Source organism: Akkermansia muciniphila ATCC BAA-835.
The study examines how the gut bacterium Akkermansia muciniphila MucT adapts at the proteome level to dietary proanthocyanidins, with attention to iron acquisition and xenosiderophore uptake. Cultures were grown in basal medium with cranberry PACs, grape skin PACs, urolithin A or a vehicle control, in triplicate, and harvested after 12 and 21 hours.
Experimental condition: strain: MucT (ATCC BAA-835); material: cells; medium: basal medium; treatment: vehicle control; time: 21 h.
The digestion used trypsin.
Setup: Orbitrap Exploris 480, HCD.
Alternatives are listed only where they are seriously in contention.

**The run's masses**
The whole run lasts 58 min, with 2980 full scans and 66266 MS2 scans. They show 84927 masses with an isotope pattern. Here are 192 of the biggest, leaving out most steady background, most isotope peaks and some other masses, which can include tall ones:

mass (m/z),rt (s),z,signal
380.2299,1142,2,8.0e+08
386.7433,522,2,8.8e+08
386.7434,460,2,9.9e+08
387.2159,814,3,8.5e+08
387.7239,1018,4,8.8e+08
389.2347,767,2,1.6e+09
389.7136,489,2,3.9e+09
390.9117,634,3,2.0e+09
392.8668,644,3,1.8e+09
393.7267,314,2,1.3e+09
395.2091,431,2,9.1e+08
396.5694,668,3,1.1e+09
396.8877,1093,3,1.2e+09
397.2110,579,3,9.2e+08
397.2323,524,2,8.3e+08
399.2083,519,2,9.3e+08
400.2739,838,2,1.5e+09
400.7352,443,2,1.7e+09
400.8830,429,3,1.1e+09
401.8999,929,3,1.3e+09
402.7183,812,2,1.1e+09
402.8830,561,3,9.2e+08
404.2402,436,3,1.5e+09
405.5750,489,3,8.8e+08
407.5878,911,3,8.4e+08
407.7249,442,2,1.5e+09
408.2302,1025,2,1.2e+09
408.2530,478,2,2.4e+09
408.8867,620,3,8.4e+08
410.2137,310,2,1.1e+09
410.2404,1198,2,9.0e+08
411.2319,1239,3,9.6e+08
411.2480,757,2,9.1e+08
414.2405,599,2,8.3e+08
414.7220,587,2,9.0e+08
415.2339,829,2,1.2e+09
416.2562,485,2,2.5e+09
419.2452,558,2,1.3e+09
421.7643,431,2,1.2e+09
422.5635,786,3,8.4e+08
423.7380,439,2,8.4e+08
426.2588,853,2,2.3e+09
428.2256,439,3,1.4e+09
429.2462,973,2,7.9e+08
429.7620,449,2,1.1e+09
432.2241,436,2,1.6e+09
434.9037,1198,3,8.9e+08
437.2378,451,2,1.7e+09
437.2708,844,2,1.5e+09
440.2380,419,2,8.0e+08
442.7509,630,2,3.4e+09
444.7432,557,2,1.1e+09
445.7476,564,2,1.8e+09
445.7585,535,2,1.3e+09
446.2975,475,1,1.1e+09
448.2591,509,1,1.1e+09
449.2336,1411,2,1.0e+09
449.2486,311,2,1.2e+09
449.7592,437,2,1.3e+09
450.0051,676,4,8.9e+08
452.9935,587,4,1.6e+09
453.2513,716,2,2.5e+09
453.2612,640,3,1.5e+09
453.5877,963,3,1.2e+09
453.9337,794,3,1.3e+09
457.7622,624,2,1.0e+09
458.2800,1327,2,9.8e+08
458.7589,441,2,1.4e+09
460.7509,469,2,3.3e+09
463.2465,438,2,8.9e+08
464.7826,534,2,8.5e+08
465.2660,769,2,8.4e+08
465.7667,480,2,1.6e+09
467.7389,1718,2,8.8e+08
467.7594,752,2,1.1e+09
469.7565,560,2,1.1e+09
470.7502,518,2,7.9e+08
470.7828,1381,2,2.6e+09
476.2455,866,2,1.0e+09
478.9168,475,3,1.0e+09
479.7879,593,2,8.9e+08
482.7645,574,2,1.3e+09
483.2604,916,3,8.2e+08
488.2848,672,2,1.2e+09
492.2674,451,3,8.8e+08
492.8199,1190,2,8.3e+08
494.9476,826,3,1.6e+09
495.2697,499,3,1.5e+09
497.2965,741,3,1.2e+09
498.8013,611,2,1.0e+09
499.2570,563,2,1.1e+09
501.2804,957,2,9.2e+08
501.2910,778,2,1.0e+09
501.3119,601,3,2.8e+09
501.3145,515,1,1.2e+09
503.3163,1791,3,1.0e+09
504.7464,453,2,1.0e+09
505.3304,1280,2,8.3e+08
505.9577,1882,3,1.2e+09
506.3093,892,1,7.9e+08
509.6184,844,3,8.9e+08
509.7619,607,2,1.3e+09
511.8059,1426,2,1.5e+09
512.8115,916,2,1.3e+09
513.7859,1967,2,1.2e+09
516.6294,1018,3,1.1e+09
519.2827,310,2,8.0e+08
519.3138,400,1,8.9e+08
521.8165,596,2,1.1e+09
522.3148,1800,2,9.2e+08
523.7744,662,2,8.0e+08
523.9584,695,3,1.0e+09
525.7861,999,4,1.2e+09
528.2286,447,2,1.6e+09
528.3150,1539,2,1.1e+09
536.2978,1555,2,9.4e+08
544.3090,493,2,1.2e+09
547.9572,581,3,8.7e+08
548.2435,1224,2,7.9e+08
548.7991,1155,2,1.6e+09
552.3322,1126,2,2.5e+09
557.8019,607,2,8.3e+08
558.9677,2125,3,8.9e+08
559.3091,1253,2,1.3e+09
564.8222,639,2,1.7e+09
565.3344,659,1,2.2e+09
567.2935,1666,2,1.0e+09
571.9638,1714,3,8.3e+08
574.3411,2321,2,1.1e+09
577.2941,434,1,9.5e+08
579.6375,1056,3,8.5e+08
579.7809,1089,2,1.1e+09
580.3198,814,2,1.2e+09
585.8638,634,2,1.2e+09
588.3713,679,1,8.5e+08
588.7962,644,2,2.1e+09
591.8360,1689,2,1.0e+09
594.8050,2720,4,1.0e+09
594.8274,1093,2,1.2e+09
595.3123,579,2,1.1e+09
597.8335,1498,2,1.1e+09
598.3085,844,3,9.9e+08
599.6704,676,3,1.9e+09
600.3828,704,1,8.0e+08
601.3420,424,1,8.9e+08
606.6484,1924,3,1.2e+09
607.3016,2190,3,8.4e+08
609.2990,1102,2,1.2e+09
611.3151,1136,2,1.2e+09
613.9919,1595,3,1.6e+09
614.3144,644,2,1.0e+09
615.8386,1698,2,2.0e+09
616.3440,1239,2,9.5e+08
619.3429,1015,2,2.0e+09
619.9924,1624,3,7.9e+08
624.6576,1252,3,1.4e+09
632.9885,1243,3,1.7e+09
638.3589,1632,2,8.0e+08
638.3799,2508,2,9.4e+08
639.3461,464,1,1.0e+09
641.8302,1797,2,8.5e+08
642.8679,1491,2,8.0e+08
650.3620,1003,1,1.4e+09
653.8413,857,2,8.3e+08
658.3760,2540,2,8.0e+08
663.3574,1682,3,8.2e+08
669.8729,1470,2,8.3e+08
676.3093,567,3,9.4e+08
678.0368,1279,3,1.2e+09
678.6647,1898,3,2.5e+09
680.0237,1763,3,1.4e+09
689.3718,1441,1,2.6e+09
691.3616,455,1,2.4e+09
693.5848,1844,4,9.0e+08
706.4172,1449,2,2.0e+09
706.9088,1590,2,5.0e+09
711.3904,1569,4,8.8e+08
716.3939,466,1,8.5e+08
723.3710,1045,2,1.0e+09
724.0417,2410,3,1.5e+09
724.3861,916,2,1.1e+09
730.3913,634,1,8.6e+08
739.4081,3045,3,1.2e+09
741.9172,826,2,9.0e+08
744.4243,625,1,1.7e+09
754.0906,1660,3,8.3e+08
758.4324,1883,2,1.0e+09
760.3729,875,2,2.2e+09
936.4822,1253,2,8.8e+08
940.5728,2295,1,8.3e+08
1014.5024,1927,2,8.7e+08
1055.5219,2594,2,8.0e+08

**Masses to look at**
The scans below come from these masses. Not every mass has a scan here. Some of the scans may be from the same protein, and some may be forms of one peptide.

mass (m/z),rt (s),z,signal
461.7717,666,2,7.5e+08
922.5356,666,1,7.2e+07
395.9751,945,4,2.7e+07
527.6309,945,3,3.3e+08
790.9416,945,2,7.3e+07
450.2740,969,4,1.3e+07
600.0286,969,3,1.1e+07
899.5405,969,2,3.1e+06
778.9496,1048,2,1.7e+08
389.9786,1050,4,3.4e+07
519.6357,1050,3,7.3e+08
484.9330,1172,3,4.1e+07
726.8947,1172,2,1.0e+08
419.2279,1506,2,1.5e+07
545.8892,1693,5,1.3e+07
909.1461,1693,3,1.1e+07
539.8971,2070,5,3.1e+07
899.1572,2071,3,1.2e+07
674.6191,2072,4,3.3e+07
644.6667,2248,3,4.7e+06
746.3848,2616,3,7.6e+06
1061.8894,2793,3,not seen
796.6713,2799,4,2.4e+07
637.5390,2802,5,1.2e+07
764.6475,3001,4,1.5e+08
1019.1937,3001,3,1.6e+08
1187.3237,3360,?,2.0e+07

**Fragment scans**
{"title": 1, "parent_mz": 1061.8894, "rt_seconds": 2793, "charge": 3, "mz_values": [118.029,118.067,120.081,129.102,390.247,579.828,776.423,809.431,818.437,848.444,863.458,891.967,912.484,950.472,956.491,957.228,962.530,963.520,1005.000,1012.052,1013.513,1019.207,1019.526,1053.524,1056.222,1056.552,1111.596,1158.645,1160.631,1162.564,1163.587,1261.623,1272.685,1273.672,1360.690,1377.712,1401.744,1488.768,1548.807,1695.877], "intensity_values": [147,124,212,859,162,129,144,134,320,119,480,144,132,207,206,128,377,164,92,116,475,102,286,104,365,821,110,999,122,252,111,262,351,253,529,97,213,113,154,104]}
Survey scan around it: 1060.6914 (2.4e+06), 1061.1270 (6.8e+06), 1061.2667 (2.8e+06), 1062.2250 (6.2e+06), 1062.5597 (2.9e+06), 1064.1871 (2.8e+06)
Assigned peaks: 390.247 = y3 +SRK; 776.423 = y7; 863.458 = y8 +S; 962.530 = y9 +V; 1158.645 = y11 +PV; 579.828 = y11 2+; 1272.685 = y12 +N; 1401.744 = y13 +E; 1548.807 = y14 +F; 1695.877 = y15 +F; 848.444 = y15 2+; 912.484 = y16 2+ +K; 950.472 = b8; 1162.564 = b10 +PD; 1261.623 = b11 +V; 1360.690 = b12 +V; 1488.768 = b13 +K; 818.437 = b14 2+ +F; 891.967 = b15 2+ +F; 956.491 = b16 2+ +E; 1013.513 = b17 2+ +N; 129.102 = y1-H2O; 809.431 = b14-H2O 2+; 1005.000 = b17-NH3 2+; 1053.524 = b18-NH3 2+; 1056.222 = precursor-NH3 3+; 120.081 = F immonium; 1056.552 = precursor-NH3 3+ iso1
Best match: SLDAYLRMPDVVKFFENPVVSSAVESRK (fairly confident, 90%)

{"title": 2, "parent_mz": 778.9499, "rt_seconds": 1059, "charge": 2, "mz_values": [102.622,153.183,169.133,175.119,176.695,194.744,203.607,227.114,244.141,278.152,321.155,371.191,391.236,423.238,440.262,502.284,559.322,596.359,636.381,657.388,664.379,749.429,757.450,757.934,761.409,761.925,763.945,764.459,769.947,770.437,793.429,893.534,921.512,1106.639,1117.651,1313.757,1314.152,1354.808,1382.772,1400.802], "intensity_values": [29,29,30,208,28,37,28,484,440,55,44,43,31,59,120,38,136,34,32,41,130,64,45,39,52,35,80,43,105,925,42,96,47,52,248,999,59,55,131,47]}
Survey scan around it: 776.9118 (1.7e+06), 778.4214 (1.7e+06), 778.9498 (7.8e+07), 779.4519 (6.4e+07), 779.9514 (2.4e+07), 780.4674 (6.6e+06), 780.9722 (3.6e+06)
Assigned peaks: 175.119 = y1 +R; 664.379 = y6; 793.429 = y7 +E; 921.512 = y8 +K; 1117.651 = y10 +PV; 559.322 = y10 2+; 1313.757 = y12 +PV; 657.388 = y12 2+; 244.141 = b2 +SR; 440.262 = b4 +PV; 636.381 = b6 +PV; 893.534 = b8 +KE; 1106.639 = b11 +AAA; 1382.772 = b13 +LY; 321.155 = y2-NH3; 502.284 = y9-NH3 2+; 227.114 = b2-NH3; 423.238 = b4-NH3; 769.947 = precursor-H2O 2+; 770.437 = precursor-NH3 2+
Best match: SRPVPVKEAAALYR (confident, 99%)

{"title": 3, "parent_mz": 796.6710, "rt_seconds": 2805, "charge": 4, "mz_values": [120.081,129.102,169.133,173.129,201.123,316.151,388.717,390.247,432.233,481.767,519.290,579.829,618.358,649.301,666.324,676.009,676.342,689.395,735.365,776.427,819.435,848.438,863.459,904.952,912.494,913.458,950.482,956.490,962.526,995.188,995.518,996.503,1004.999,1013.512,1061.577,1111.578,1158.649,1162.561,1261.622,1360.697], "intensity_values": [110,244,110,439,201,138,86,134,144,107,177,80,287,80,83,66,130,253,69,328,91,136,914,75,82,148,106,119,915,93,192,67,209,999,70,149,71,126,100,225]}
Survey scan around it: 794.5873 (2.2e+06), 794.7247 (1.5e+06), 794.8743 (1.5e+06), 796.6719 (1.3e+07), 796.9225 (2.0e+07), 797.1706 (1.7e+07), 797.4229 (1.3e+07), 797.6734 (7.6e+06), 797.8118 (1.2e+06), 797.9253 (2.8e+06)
Same neutral mass as scan 1, at another charge and at about the same time. The peaks in common include scan 1's y3, y7, y8, y9, y11, y11 2+, y15 2+ and y16 2+.
Assigned peaks: 390.247 = y3 +SRK; 519.290 = y4 +E; 618.358 = y5 +V; 689.395 = y6 +A; 776.427 = y7 +S; 388.717 = y7 2+; 863.459 = y8 +S; 432.233 = y8 2+; 962.526 = y9 +V; 481.767 = y9 2+; 1158.649 = y11 +PV; 579.829 = y11 2+; 848.438 = y15 2+; 912.494 = y16 2+ +K; 995.188 = y26 3+; 201.123 = b2 +SL; 316.151 = b3 +D; 819.435 = b7; 950.482 = b8 +M; 1162.561 = b10 +PD; 1261.622 = b11 +V; 1360.697 = b12 +V; 956.490 = b16 2+; 1013.512 = b17 2+ +N; 676.009 = b17 3+; 1111.578 = b19 2+ +PV; 129.102 = y1-H2O; 1004.999 = b17-NH3 2+; 173.129 = a2; 120.081 = F immonium; 676.342 = b17 3+ iso1; 995.518 = y26 3+ iso1
Best match: SLDAYLRMPDVVKFFENPVVSSAVESRK (confident, 99%)

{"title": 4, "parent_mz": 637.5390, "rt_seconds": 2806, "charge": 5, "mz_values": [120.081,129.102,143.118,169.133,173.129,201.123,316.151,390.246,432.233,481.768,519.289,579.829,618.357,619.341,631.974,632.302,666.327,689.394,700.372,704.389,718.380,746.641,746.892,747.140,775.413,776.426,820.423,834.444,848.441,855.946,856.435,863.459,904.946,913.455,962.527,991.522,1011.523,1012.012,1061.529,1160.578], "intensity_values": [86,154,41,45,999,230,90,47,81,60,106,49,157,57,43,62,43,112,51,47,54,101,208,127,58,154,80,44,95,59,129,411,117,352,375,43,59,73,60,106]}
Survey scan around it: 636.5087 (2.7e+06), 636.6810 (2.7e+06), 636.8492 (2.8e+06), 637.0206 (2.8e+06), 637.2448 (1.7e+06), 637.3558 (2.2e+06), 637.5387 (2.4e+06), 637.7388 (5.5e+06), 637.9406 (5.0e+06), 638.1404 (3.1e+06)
The same neutral mass as scan 3, at another charge and at about the same time. Shared peaks include scan 3's y6, y7, y8, y8 2+, y9, y9 2+, y11 2+ and y15 2+.
Assigned peaks: 390.246 = y3 +SRK; 519.289 = y4 +E; 618.357 = y5 +V; 689.394 = y6 +A; 776.426 = y7 +S; 863.459 = y8 +S; 432.233 = y8 2+; 962.527 = y9 +V; 481.768 = y9 2+; 579.829 = y11 2+ +PV; 848.441 = y15 2+; 201.123 = b2 +SL; 316.151 = b3 +D; 129.102 = y1-H2O; 173.129 = a2; 120.081 = F immonium
Best match: SLDAYLRMPDVVKFFENPVVSSAVESRK (fairly confident, 90%)

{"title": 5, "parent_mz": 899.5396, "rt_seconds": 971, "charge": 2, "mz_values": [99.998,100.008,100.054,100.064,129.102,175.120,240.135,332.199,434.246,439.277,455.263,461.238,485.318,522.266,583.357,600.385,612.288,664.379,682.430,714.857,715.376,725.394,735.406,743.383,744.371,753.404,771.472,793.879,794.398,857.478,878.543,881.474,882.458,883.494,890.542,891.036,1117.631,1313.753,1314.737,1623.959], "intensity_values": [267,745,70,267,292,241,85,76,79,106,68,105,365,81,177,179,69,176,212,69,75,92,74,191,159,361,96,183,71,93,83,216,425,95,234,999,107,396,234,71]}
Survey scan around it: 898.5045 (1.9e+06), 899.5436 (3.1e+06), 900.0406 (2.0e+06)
Against scan 2, this peptide measures about 241.18 Da heavier. The peaks in common include scan 2's y1, y6, y10 and y12. Moved by the same mass: scan 2's b2 to 485.318 (b4 here), b13 to 1623.959 (b15 here).
Assigned peaks: 175.120 = y1 +R; 664.379 = y6; 1117.631 = y10; 1313.753 = y12 +PV; 485.318 = b4; 439.277 = b8 2+; 1623.959 = b15; 434.246 = y3-NH3; 890.542 = precursor-H2O 2+; 891.036 = precursor-NH3 2+
Best match: LKSRPVPVKEAAALYR (fairly confident, 90%)

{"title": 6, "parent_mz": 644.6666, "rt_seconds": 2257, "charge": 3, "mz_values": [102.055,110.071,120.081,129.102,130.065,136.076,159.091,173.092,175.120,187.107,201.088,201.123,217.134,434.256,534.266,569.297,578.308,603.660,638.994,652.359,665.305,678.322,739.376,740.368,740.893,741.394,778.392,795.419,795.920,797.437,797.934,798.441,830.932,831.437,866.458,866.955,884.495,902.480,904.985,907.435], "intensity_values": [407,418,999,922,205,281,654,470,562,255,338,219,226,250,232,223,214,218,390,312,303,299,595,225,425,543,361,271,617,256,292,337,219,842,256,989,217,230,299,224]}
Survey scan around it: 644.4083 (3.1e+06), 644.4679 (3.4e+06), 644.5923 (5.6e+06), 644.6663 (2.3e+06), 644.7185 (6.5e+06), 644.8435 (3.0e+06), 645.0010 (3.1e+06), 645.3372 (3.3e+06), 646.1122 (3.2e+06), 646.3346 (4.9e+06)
Assigned peaks: 175.120 = y1 +R; 534.266 = y4 +FPD; 665.305 = y5 +M; 778.392 = y6 +L; 907.435 = y7 +E; 795.419 = y12 2+; 830.932 = y13 2+ +A; 866.458 = y14 2+ +A; 201.088 = b2 +EA; 569.297 = b10-NH3 2+; 102.055 = a1; 173.092 = a2; 638.994 = precursor-NH3 3+; 110.071 = H immonium; 120.081 = F immonium; 136.076 = Y immonium
Best match: EAAALYRLHELMFPDR (confident, 99%)

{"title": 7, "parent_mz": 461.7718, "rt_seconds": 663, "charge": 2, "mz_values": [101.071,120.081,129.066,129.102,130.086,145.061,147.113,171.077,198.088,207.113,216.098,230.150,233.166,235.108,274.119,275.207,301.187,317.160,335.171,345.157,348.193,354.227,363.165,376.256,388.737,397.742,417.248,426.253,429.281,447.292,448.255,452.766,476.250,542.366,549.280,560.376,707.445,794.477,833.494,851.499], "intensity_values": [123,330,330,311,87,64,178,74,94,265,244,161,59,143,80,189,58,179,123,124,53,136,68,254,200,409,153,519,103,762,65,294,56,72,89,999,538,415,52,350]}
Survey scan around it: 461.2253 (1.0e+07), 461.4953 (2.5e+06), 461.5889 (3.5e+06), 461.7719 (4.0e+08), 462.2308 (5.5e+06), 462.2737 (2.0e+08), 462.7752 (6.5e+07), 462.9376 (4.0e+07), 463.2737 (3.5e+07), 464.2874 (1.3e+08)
Assigned peaks: 147.113 = y1 +K; 275.207 = y2 +K; 376.256 = y3 +T; 447.292 = y4 +A; 560.376 = y5 +L; 707.445 = y6 +F; 354.227 = y6 2+; 794.477 = y7 +S; 397.742 = y7 2+; 851.499 = y8 +G; 426.253 = y8 2+; 129.066 = b2 +AG; 216.098 = b3 +S; 363.165 = b4 +F; 476.250 = b5 +L; 129.102 = y1-H2O; 130.086 = y1-NH3; 429.281 = y4-H2O; 542.366 = y5-H2O; 388.737 = y7-H2O 2+; 833.494 = y8-H2O; 417.248 = y8-H2O 2+; 198.088 = b3-H2O; 345.157 = b4-H2O; 101.071 = a2; 335.171 = a4; 448.255 = a5; 452.766 = precursor-H2O 2+; 145.061 = int(GS); 207.113 = int(SF-CO); 230.150 = int(TK); 235.108 = int(SF); 301.187 = int(ATK); 348.193 = int(SFL); 120.081 = F immonium
Best match: AGSFLATKK (confident, 99%)

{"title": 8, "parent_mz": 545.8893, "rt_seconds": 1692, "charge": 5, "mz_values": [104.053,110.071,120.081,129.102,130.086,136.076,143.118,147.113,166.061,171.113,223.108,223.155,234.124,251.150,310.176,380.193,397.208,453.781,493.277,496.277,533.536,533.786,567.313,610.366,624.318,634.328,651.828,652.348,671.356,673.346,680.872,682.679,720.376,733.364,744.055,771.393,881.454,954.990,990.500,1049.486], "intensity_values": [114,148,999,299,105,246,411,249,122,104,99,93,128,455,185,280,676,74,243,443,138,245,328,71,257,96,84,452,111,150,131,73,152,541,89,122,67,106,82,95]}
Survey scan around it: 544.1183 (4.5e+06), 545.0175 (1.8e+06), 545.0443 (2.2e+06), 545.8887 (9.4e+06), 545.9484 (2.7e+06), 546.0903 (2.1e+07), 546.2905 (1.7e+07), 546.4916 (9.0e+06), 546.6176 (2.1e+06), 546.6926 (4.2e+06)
Assigned peaks: 147.113 = y1 +K; 310.176 = y2 +Y; 397.208 = y3 +S; 496.277 = y4 +V; 567.313 = y5 +A; 1049.486 = y9; 673.346 = y12 2+ +PAK; 251.150 = b2 +LH; 380.193 = b3 +E; 493.277 = b4 +L; 624.318 = b5 +M; 771.393 = b6 +F; 652.348 = b16 3+; 671.356 = b17 3+ +G; 720.376 = b18 3+ +F; 744.055 = b19 3+ +A; 129.102 = y1-H2O; 130.086 = y1-NH3; 223.155 = a2; 143.118 = int(AV-CO); 171.113 = int(AV); 610.366 = int(PDRKL); 104.053 = M immonium; 110.071 = H immonium; 120.081 = F immonium; 136.076 = Y immonium
Best match: LHELMFPDRKLPAKYDGFAVSYK (confident, 99%)

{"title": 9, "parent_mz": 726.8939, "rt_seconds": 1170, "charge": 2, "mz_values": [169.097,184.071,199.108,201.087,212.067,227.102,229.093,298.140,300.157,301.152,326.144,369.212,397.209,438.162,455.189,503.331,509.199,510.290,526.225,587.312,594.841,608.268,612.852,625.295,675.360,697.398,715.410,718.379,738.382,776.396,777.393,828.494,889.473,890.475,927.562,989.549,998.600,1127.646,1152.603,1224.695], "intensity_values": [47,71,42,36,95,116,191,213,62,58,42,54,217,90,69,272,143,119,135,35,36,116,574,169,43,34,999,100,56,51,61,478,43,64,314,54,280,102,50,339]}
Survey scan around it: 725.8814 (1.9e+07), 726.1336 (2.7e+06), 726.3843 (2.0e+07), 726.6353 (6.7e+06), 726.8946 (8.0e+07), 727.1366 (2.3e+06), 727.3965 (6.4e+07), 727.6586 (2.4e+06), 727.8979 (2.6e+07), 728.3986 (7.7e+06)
Assigned peaks: 503.331 = y4; 715.410 = y6 +PD; 828.494 = y7 +I; 927.562 = y8 +V; 998.600 = y9 +A; 1127.646 = y10 +E; 1224.695 = y11 +P; 612.852 = y11 2+; 229.093 = b2 +NN; 326.144 = b3 +P; 455.189 = b4 +E; 526.225 = b5 +A; 625.295 = b6 +V; 738.382 = b7 +I; 697.398 = y6-H2O; 212.067 = b2-NH3; 438.162 = b4-NH3; 509.199 = b5-NH3; 608.268 = b6-NH3; 718.379 = precursor-NH3 2+; 199.108 = int(PE-CO); 201.087 = int(EA); 227.102 = int(PE); 298.140 = int(PEA); 300.157 = int(EAV); 397.209 = int(PEAV); 510.290 = int(PEAVI)
Best match: NNPEAVIPDSRLK (confident, 99%)

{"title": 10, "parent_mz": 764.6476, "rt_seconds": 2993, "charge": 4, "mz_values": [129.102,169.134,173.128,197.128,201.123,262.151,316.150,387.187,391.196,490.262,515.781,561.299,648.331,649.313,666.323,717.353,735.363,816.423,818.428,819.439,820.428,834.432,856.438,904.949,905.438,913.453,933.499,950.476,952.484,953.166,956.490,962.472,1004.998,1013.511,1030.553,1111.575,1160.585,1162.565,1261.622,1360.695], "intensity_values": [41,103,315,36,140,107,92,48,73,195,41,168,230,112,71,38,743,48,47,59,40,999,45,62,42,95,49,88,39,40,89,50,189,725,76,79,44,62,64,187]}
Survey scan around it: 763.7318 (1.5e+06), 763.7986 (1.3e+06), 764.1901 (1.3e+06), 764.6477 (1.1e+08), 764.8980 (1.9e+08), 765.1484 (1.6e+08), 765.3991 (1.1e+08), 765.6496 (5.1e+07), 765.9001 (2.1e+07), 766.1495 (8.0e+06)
Relative to scan 1, the neutral mass is about 128.09 Da lighter. The peaks in common include that scan's b8, b10, b11, b12, b14 2+, b16 2+ and b17 2+. Shifted by that mass, divided by the ion's charge: that scan's y7 to 648.331 (y6 here), y8 to 735.363 (y7 here), y9 to 834.432 (y8 here), y11 to 1030.553 (y10 here), y11 2+ to 515.781 (y10 2+ here).
Assigned peaks: 262.151 = y2 +SR; 391.196 = y3 +E; 490.262 = y4 +V; 561.299 = y5 +A; 648.331 = y6 +S; 735.363 = y7 +S; 834.432 = y8 +V; 933.499 = y9 +V; 1030.553 = y10 +P; 515.781 = y10 2+; 952.484 = y25 3+; 201.123 = b2 +SL; 316.150 = b3 +D; 387.187 = b4 +A; 819.439 = b7 +YLR; 950.476 = b8 +M; 1162.565 = b10 +PD; 1261.622 = b11 +V; 1360.695 = b12 +V; 818.428 = b14 2+ +KF; 956.490 = b16 2+ +FE; 1013.511 = b17 2+ +N; 1111.575 = b19 2+ +PV; 717.353 = y7-H2O; 816.423 = y8-H2O; 1004.998 = b17-NH3 2+; 173.128 = a2; 169.134 = int(PV-CO); 197.128 = int(PV)
Best match: SLDAYLRMPDVVKFFENPVVSSAVESR (confident, 99%)

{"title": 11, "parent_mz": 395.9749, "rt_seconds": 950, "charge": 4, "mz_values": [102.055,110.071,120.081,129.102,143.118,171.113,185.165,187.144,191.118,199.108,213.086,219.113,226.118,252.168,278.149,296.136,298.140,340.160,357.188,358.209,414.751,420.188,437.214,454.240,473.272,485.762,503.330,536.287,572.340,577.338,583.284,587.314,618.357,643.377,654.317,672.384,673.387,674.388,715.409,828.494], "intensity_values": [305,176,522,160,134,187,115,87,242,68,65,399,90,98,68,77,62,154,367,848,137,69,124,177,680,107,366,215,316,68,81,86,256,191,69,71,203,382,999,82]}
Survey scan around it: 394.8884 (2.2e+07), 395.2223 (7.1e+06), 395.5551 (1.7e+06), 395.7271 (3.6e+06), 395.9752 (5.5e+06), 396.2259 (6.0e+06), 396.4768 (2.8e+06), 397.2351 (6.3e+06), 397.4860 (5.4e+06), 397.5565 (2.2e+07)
Compared with scan 9, the neutral mass is about 128.10 Da heavier. The peaks in common include that scan's y4, y6 and y7. Moved by the same mass: that scan's b2 to 357.188 (b3 here), b3 to 454.240 (b4 here), b4 to 583.284 (b5 here), b5 to 654.317 (b6 here).
Assigned peaks: 503.330 = y4; 252.168 = y4 2+; 618.357 = y5 +D; 715.409 = y6 +P; 358.209 = y6 2+; 828.494 = y7 +I; 414.751 = y7 2+; 357.188 = b3 +KNN; 454.240 = b4 +P; 583.284 = b5 +E; 654.317 = b6 +A; 129.102 = y1-H2O; 226.118 = b2-NH3; 340.160 = b3-NH3; 437.214 = b4-NH3; 219.113 = b4-NH3 2+; 143.118 = int(AV-CO); 171.113 = int(AV); 213.086 = int(PD); 298.140 = int(PEA); 102.055 = E immonium
Best match: KNNPEAVIPDSRLK (confident, 99%)

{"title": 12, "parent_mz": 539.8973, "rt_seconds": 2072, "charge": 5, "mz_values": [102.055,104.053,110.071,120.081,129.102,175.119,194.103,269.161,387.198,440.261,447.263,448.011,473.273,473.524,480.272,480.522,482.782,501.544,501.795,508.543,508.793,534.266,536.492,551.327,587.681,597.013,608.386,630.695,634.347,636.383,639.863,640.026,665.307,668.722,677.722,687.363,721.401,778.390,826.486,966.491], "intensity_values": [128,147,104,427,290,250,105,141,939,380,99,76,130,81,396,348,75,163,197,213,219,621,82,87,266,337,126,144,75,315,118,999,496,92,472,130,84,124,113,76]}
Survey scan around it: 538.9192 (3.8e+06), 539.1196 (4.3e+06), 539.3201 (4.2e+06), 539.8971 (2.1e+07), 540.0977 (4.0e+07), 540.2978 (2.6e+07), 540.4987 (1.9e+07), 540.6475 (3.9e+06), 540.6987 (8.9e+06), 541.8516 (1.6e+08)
Compared with scan 6, the neutral mass is about 763.47 Da heavier. Recurring here: scan 6's y1, y4, y5 and y6.
Assigned peaks: 175.119 = y1 +R; 387.198 = y3 +PD; 194.103 = y3 2+; 534.266 = y4 +F; 665.307 = y5 +M; 778.390 = y6 +L; 966.491 = y16 2+; 687.363 = y17 3+ +K; 440.261 = b4; 269.161 = b5 2+ +P; 636.383 = b6 +V; 447.263 = b8 2+ +KE; 482.782 = b9 2+ +A; 826.486 = b15 2+; 551.327 = b15 3+; 597.013 = b16 3+ +H; 640.026 = b17 3+ +E; 677.722 = b18 3+ +L; 721.401 = b19 3+ +M; 608.386 = a6; 536.492 = precursor-NH3 5+; 102.055 = E immonium; 104.053 = M immonium; 110.071 = H immonium; 120.081 = F immonium
Best match: SRPVPVKEAAALYRLHELMFPDR (confident, 99%)

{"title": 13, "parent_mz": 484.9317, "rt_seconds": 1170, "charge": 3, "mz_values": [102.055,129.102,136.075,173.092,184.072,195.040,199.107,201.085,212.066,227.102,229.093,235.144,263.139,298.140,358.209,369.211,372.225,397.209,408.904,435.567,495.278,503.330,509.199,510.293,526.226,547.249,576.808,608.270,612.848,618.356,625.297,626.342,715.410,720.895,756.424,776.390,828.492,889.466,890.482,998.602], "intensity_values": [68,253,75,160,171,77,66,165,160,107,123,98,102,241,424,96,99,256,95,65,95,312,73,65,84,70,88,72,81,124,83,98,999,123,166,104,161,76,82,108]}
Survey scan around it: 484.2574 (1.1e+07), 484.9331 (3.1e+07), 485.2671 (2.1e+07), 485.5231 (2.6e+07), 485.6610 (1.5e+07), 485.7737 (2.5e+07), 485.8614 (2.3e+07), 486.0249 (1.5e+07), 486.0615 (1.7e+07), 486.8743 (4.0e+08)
The same neutral mass as scan 9, at another charge and at about the same time. The peaks in common include scan 9's b2, b5, b6, y4, y6, y7, y9 and y11 2+.
Assigned peaks: 503.330 = y4; 618.356 = y5 +D; 715.410 = y6 +P; 358.209 = y6 2+; 828.492 = y7 +I; 998.602 = y9 +AV; 612.848 = y11 2+ +PE; 408.904 = y11 3+; 229.093 = b2 +NN; 526.226 = b5 +PEA; 625.297 = b6 +V; 129.102 = y1-H2O; 212.066 = b2-NH3; 509.199 = b5-NH3; 608.270 = b6-NH3; 173.092 = int(EA-CO); 199.107 = int(PE-CO); 201.085 = int(EA); 227.102 = int(PE); 298.140 = int(PEA); 397.209 = int(PEAV); 510.293 = int(PEAVI); 102.055 = E immonium
Best match: NNPEAVIPDSRLK (confident, 99%)

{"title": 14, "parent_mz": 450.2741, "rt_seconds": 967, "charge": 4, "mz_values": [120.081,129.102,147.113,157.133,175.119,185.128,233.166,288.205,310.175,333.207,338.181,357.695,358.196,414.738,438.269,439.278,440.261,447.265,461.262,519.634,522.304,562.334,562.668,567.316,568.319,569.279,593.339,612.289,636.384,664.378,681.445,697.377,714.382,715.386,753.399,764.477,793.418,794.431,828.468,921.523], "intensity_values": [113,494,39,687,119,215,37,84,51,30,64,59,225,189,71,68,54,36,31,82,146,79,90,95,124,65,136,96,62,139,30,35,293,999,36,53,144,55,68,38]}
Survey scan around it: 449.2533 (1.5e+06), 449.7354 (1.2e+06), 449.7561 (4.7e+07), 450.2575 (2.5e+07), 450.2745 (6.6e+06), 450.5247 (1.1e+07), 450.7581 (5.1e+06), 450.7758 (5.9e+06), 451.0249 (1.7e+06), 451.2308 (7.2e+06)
Same neutral mass as scan 5, in a different charge state and at about the same time. Shared peaks include that scan's b8 2+, y1 and y6.
Assigned peaks: 175.119 = y1 +R; 338.181 = y2 +Y; 522.304 = y4 +AL; 593.339 = y5 +A; 664.378 = y6 +A; 793.418 = y7 +E; 921.523 = y8 +K; 461.262 = y8 2+; 519.634 = y14 3+; 562.334 = y15 3+ +K; 681.445 = b6; 439.278 = b8 2+ +PV; 562.668 = y15 3+ iso1
Best match: LKSRPVPVKEAAALYR (confident, 99%)

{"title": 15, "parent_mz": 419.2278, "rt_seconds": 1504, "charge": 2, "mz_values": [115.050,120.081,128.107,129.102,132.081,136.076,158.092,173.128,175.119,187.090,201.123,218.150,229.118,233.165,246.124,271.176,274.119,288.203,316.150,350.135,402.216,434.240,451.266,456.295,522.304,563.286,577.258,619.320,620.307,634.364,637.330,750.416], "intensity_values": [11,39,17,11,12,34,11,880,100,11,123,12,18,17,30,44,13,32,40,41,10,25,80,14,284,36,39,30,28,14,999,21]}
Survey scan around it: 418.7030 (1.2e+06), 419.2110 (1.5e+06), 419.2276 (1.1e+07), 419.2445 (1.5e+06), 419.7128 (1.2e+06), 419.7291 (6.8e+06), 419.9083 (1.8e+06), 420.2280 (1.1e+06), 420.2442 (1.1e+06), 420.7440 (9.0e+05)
Assigned peaks: 175.119 = y1 +R; 288.203 = y2 +L; 451.266 = y3 +Y; 522.304 = y4 +A; 637.330 = y5 +D; 750.416 = y6 +L; 201.123 = b2 +SL; 316.150 = b3 +D; 158.092 = y1-NH3; 271.176 = y2-NH3; 434.240 = y3-NH3; 619.320 = y5-H2O; 620.307 = y5-NH3; 173.128 = a2; 229.118 = int(LD); 350.135 = int(DAY); 136.076 = Y immonium
Best match: SLDAYLR (confident, 99%)

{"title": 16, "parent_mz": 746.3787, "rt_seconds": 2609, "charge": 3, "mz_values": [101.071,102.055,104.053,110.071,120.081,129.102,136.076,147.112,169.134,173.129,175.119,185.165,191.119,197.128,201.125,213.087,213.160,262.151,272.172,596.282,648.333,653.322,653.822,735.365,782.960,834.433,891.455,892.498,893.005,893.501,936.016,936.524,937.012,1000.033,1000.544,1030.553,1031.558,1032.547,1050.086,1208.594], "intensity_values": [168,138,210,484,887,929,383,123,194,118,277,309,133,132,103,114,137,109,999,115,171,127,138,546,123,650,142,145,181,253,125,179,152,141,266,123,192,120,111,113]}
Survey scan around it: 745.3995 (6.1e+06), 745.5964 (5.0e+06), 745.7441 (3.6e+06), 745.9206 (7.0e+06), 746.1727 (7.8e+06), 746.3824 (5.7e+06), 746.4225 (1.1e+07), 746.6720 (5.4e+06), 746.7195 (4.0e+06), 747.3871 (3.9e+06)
Relative to scan 10, this peptide measures about 818.45 Da lighter. Recurring here: that scan's y2, y6, y7, y8 and y10.
Assigned peaks: 175.119 = y1 +R; 262.151 = y2 +S; 648.333 = y6; 735.365 = y7 +S; 834.433 = y8 +V; 1030.553 = y10 +PV; 102.055 = E immonium; 104.053 = M immonium; 120.081 = F immonium
Best match: MPDVVKFFENPVVSSAVESR (fairly confident, 90%)

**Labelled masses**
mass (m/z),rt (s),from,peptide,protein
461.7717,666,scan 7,AGSFLATKK,Tetratricopeptide repeat protein (B2UP11)
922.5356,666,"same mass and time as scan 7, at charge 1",AGSFLATKK,Tetratricopeptide repeat protein (B2UP11)
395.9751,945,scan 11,KNNPEAVIPDSRLK,Tetratricopeptide repeat protein (B2UP11)
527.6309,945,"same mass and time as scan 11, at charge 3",KNNPEAVIPDSRLK,Tetratricopeptide repeat protein (B2UP11)
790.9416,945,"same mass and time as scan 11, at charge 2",KNNPEAVIPDSRLK,Tetratricopeptide repeat protein (B2UP11)
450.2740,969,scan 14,LKSRPVPVKEAAALYR,Tetratricopeptide repeat protein (B2UP11)
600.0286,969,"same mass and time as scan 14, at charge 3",LKSRPVPVKEAAALYR,Tetratricopeptide repeat protein (B2UP11)
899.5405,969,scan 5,LKSRPVPVKEAAALYR,Tetratricopeptide repeat protein (B2UP11)
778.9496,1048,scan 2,SRPVPVKEAAALYR,Tetratricopeptide repeat protein (B2UP11)
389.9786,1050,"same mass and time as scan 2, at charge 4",SRPVPVKEAAALYR,Tetratricopeptide repeat protein (B2UP11)
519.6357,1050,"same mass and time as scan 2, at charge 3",SRPVPVKEAAALYR,Tetratricopeptide repeat protein (B2UP11)
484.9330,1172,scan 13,NNPEAVIPDSRLK,Tetratricopeptide repeat protein (B2UP11)
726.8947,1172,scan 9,NNPEAVIPDSRLK,Tetratricopeptide repeat protein (B2UP11)
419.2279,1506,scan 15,SLDAYLR,Tetratricopeptide repeat protein (B2UP11)
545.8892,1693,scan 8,LHELMFPDRKLPAKYDGFAVSYK,Tetratricopeptide repeat protein (B2UP11)
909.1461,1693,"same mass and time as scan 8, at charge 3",LHELMFPDRKLPAKYDGFAVSYK,Tetratricopeptide repeat protein (B2UP11)
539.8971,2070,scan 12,SRPVPVKEAAALYRLHELMFPDR,Tetratricopeptide repeat protein (B2UP11)
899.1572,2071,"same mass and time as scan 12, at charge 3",SRPVPVKEAAALYRLHELMFPDR,Tetratricopeptide repeat protein (B2UP11)
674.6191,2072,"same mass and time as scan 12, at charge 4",SRPVPVKEAAALYRLHELMFPDR,Tetratricopeptide repeat protein (B2UP11)
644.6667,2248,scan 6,EAAALYRLHELMFPDR,Tetratricopeptide repeat protein (B2UP11)
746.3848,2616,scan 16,MPDVVKFFENPVVSSAVESR,Tetratricopeptide repeat protein (B2UP11)
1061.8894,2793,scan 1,SLDAYLRMPDVVKFFENPVVSSAVESRK,Tetratricopeptide repeat protein (B2UP11)
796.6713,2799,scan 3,SLDAYLRMPDVVKFFENPVVSSAVESRK,Tetratricopeptide repeat protein (B2UP11)
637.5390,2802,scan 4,SLDAYLRMPDVVKFFENPVVSSAVESRK,Tetratricopeptide repeat protein (B2UP11)
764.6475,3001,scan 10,SLDAYLRMPDVVKFFENPVVSSAVESR,Tetratricopeptide repeat protein (B2UP11)
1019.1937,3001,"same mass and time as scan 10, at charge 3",SLDAYLRMPDVVKFFENPVVSSAVESR,Tetratricopeptide repeat protein (B2UP11)
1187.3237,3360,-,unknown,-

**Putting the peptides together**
- Scans 1, 2, 3, 4, 5, 6, 7, 8, 9, 10, 11, 12, 13, 14, 15 and 16: 12 peptides of Tetratricopeptide repeat protein (Amuc_0543, B2UP11). These scans cover residues 180-188 and 241-318 of its 340 residues.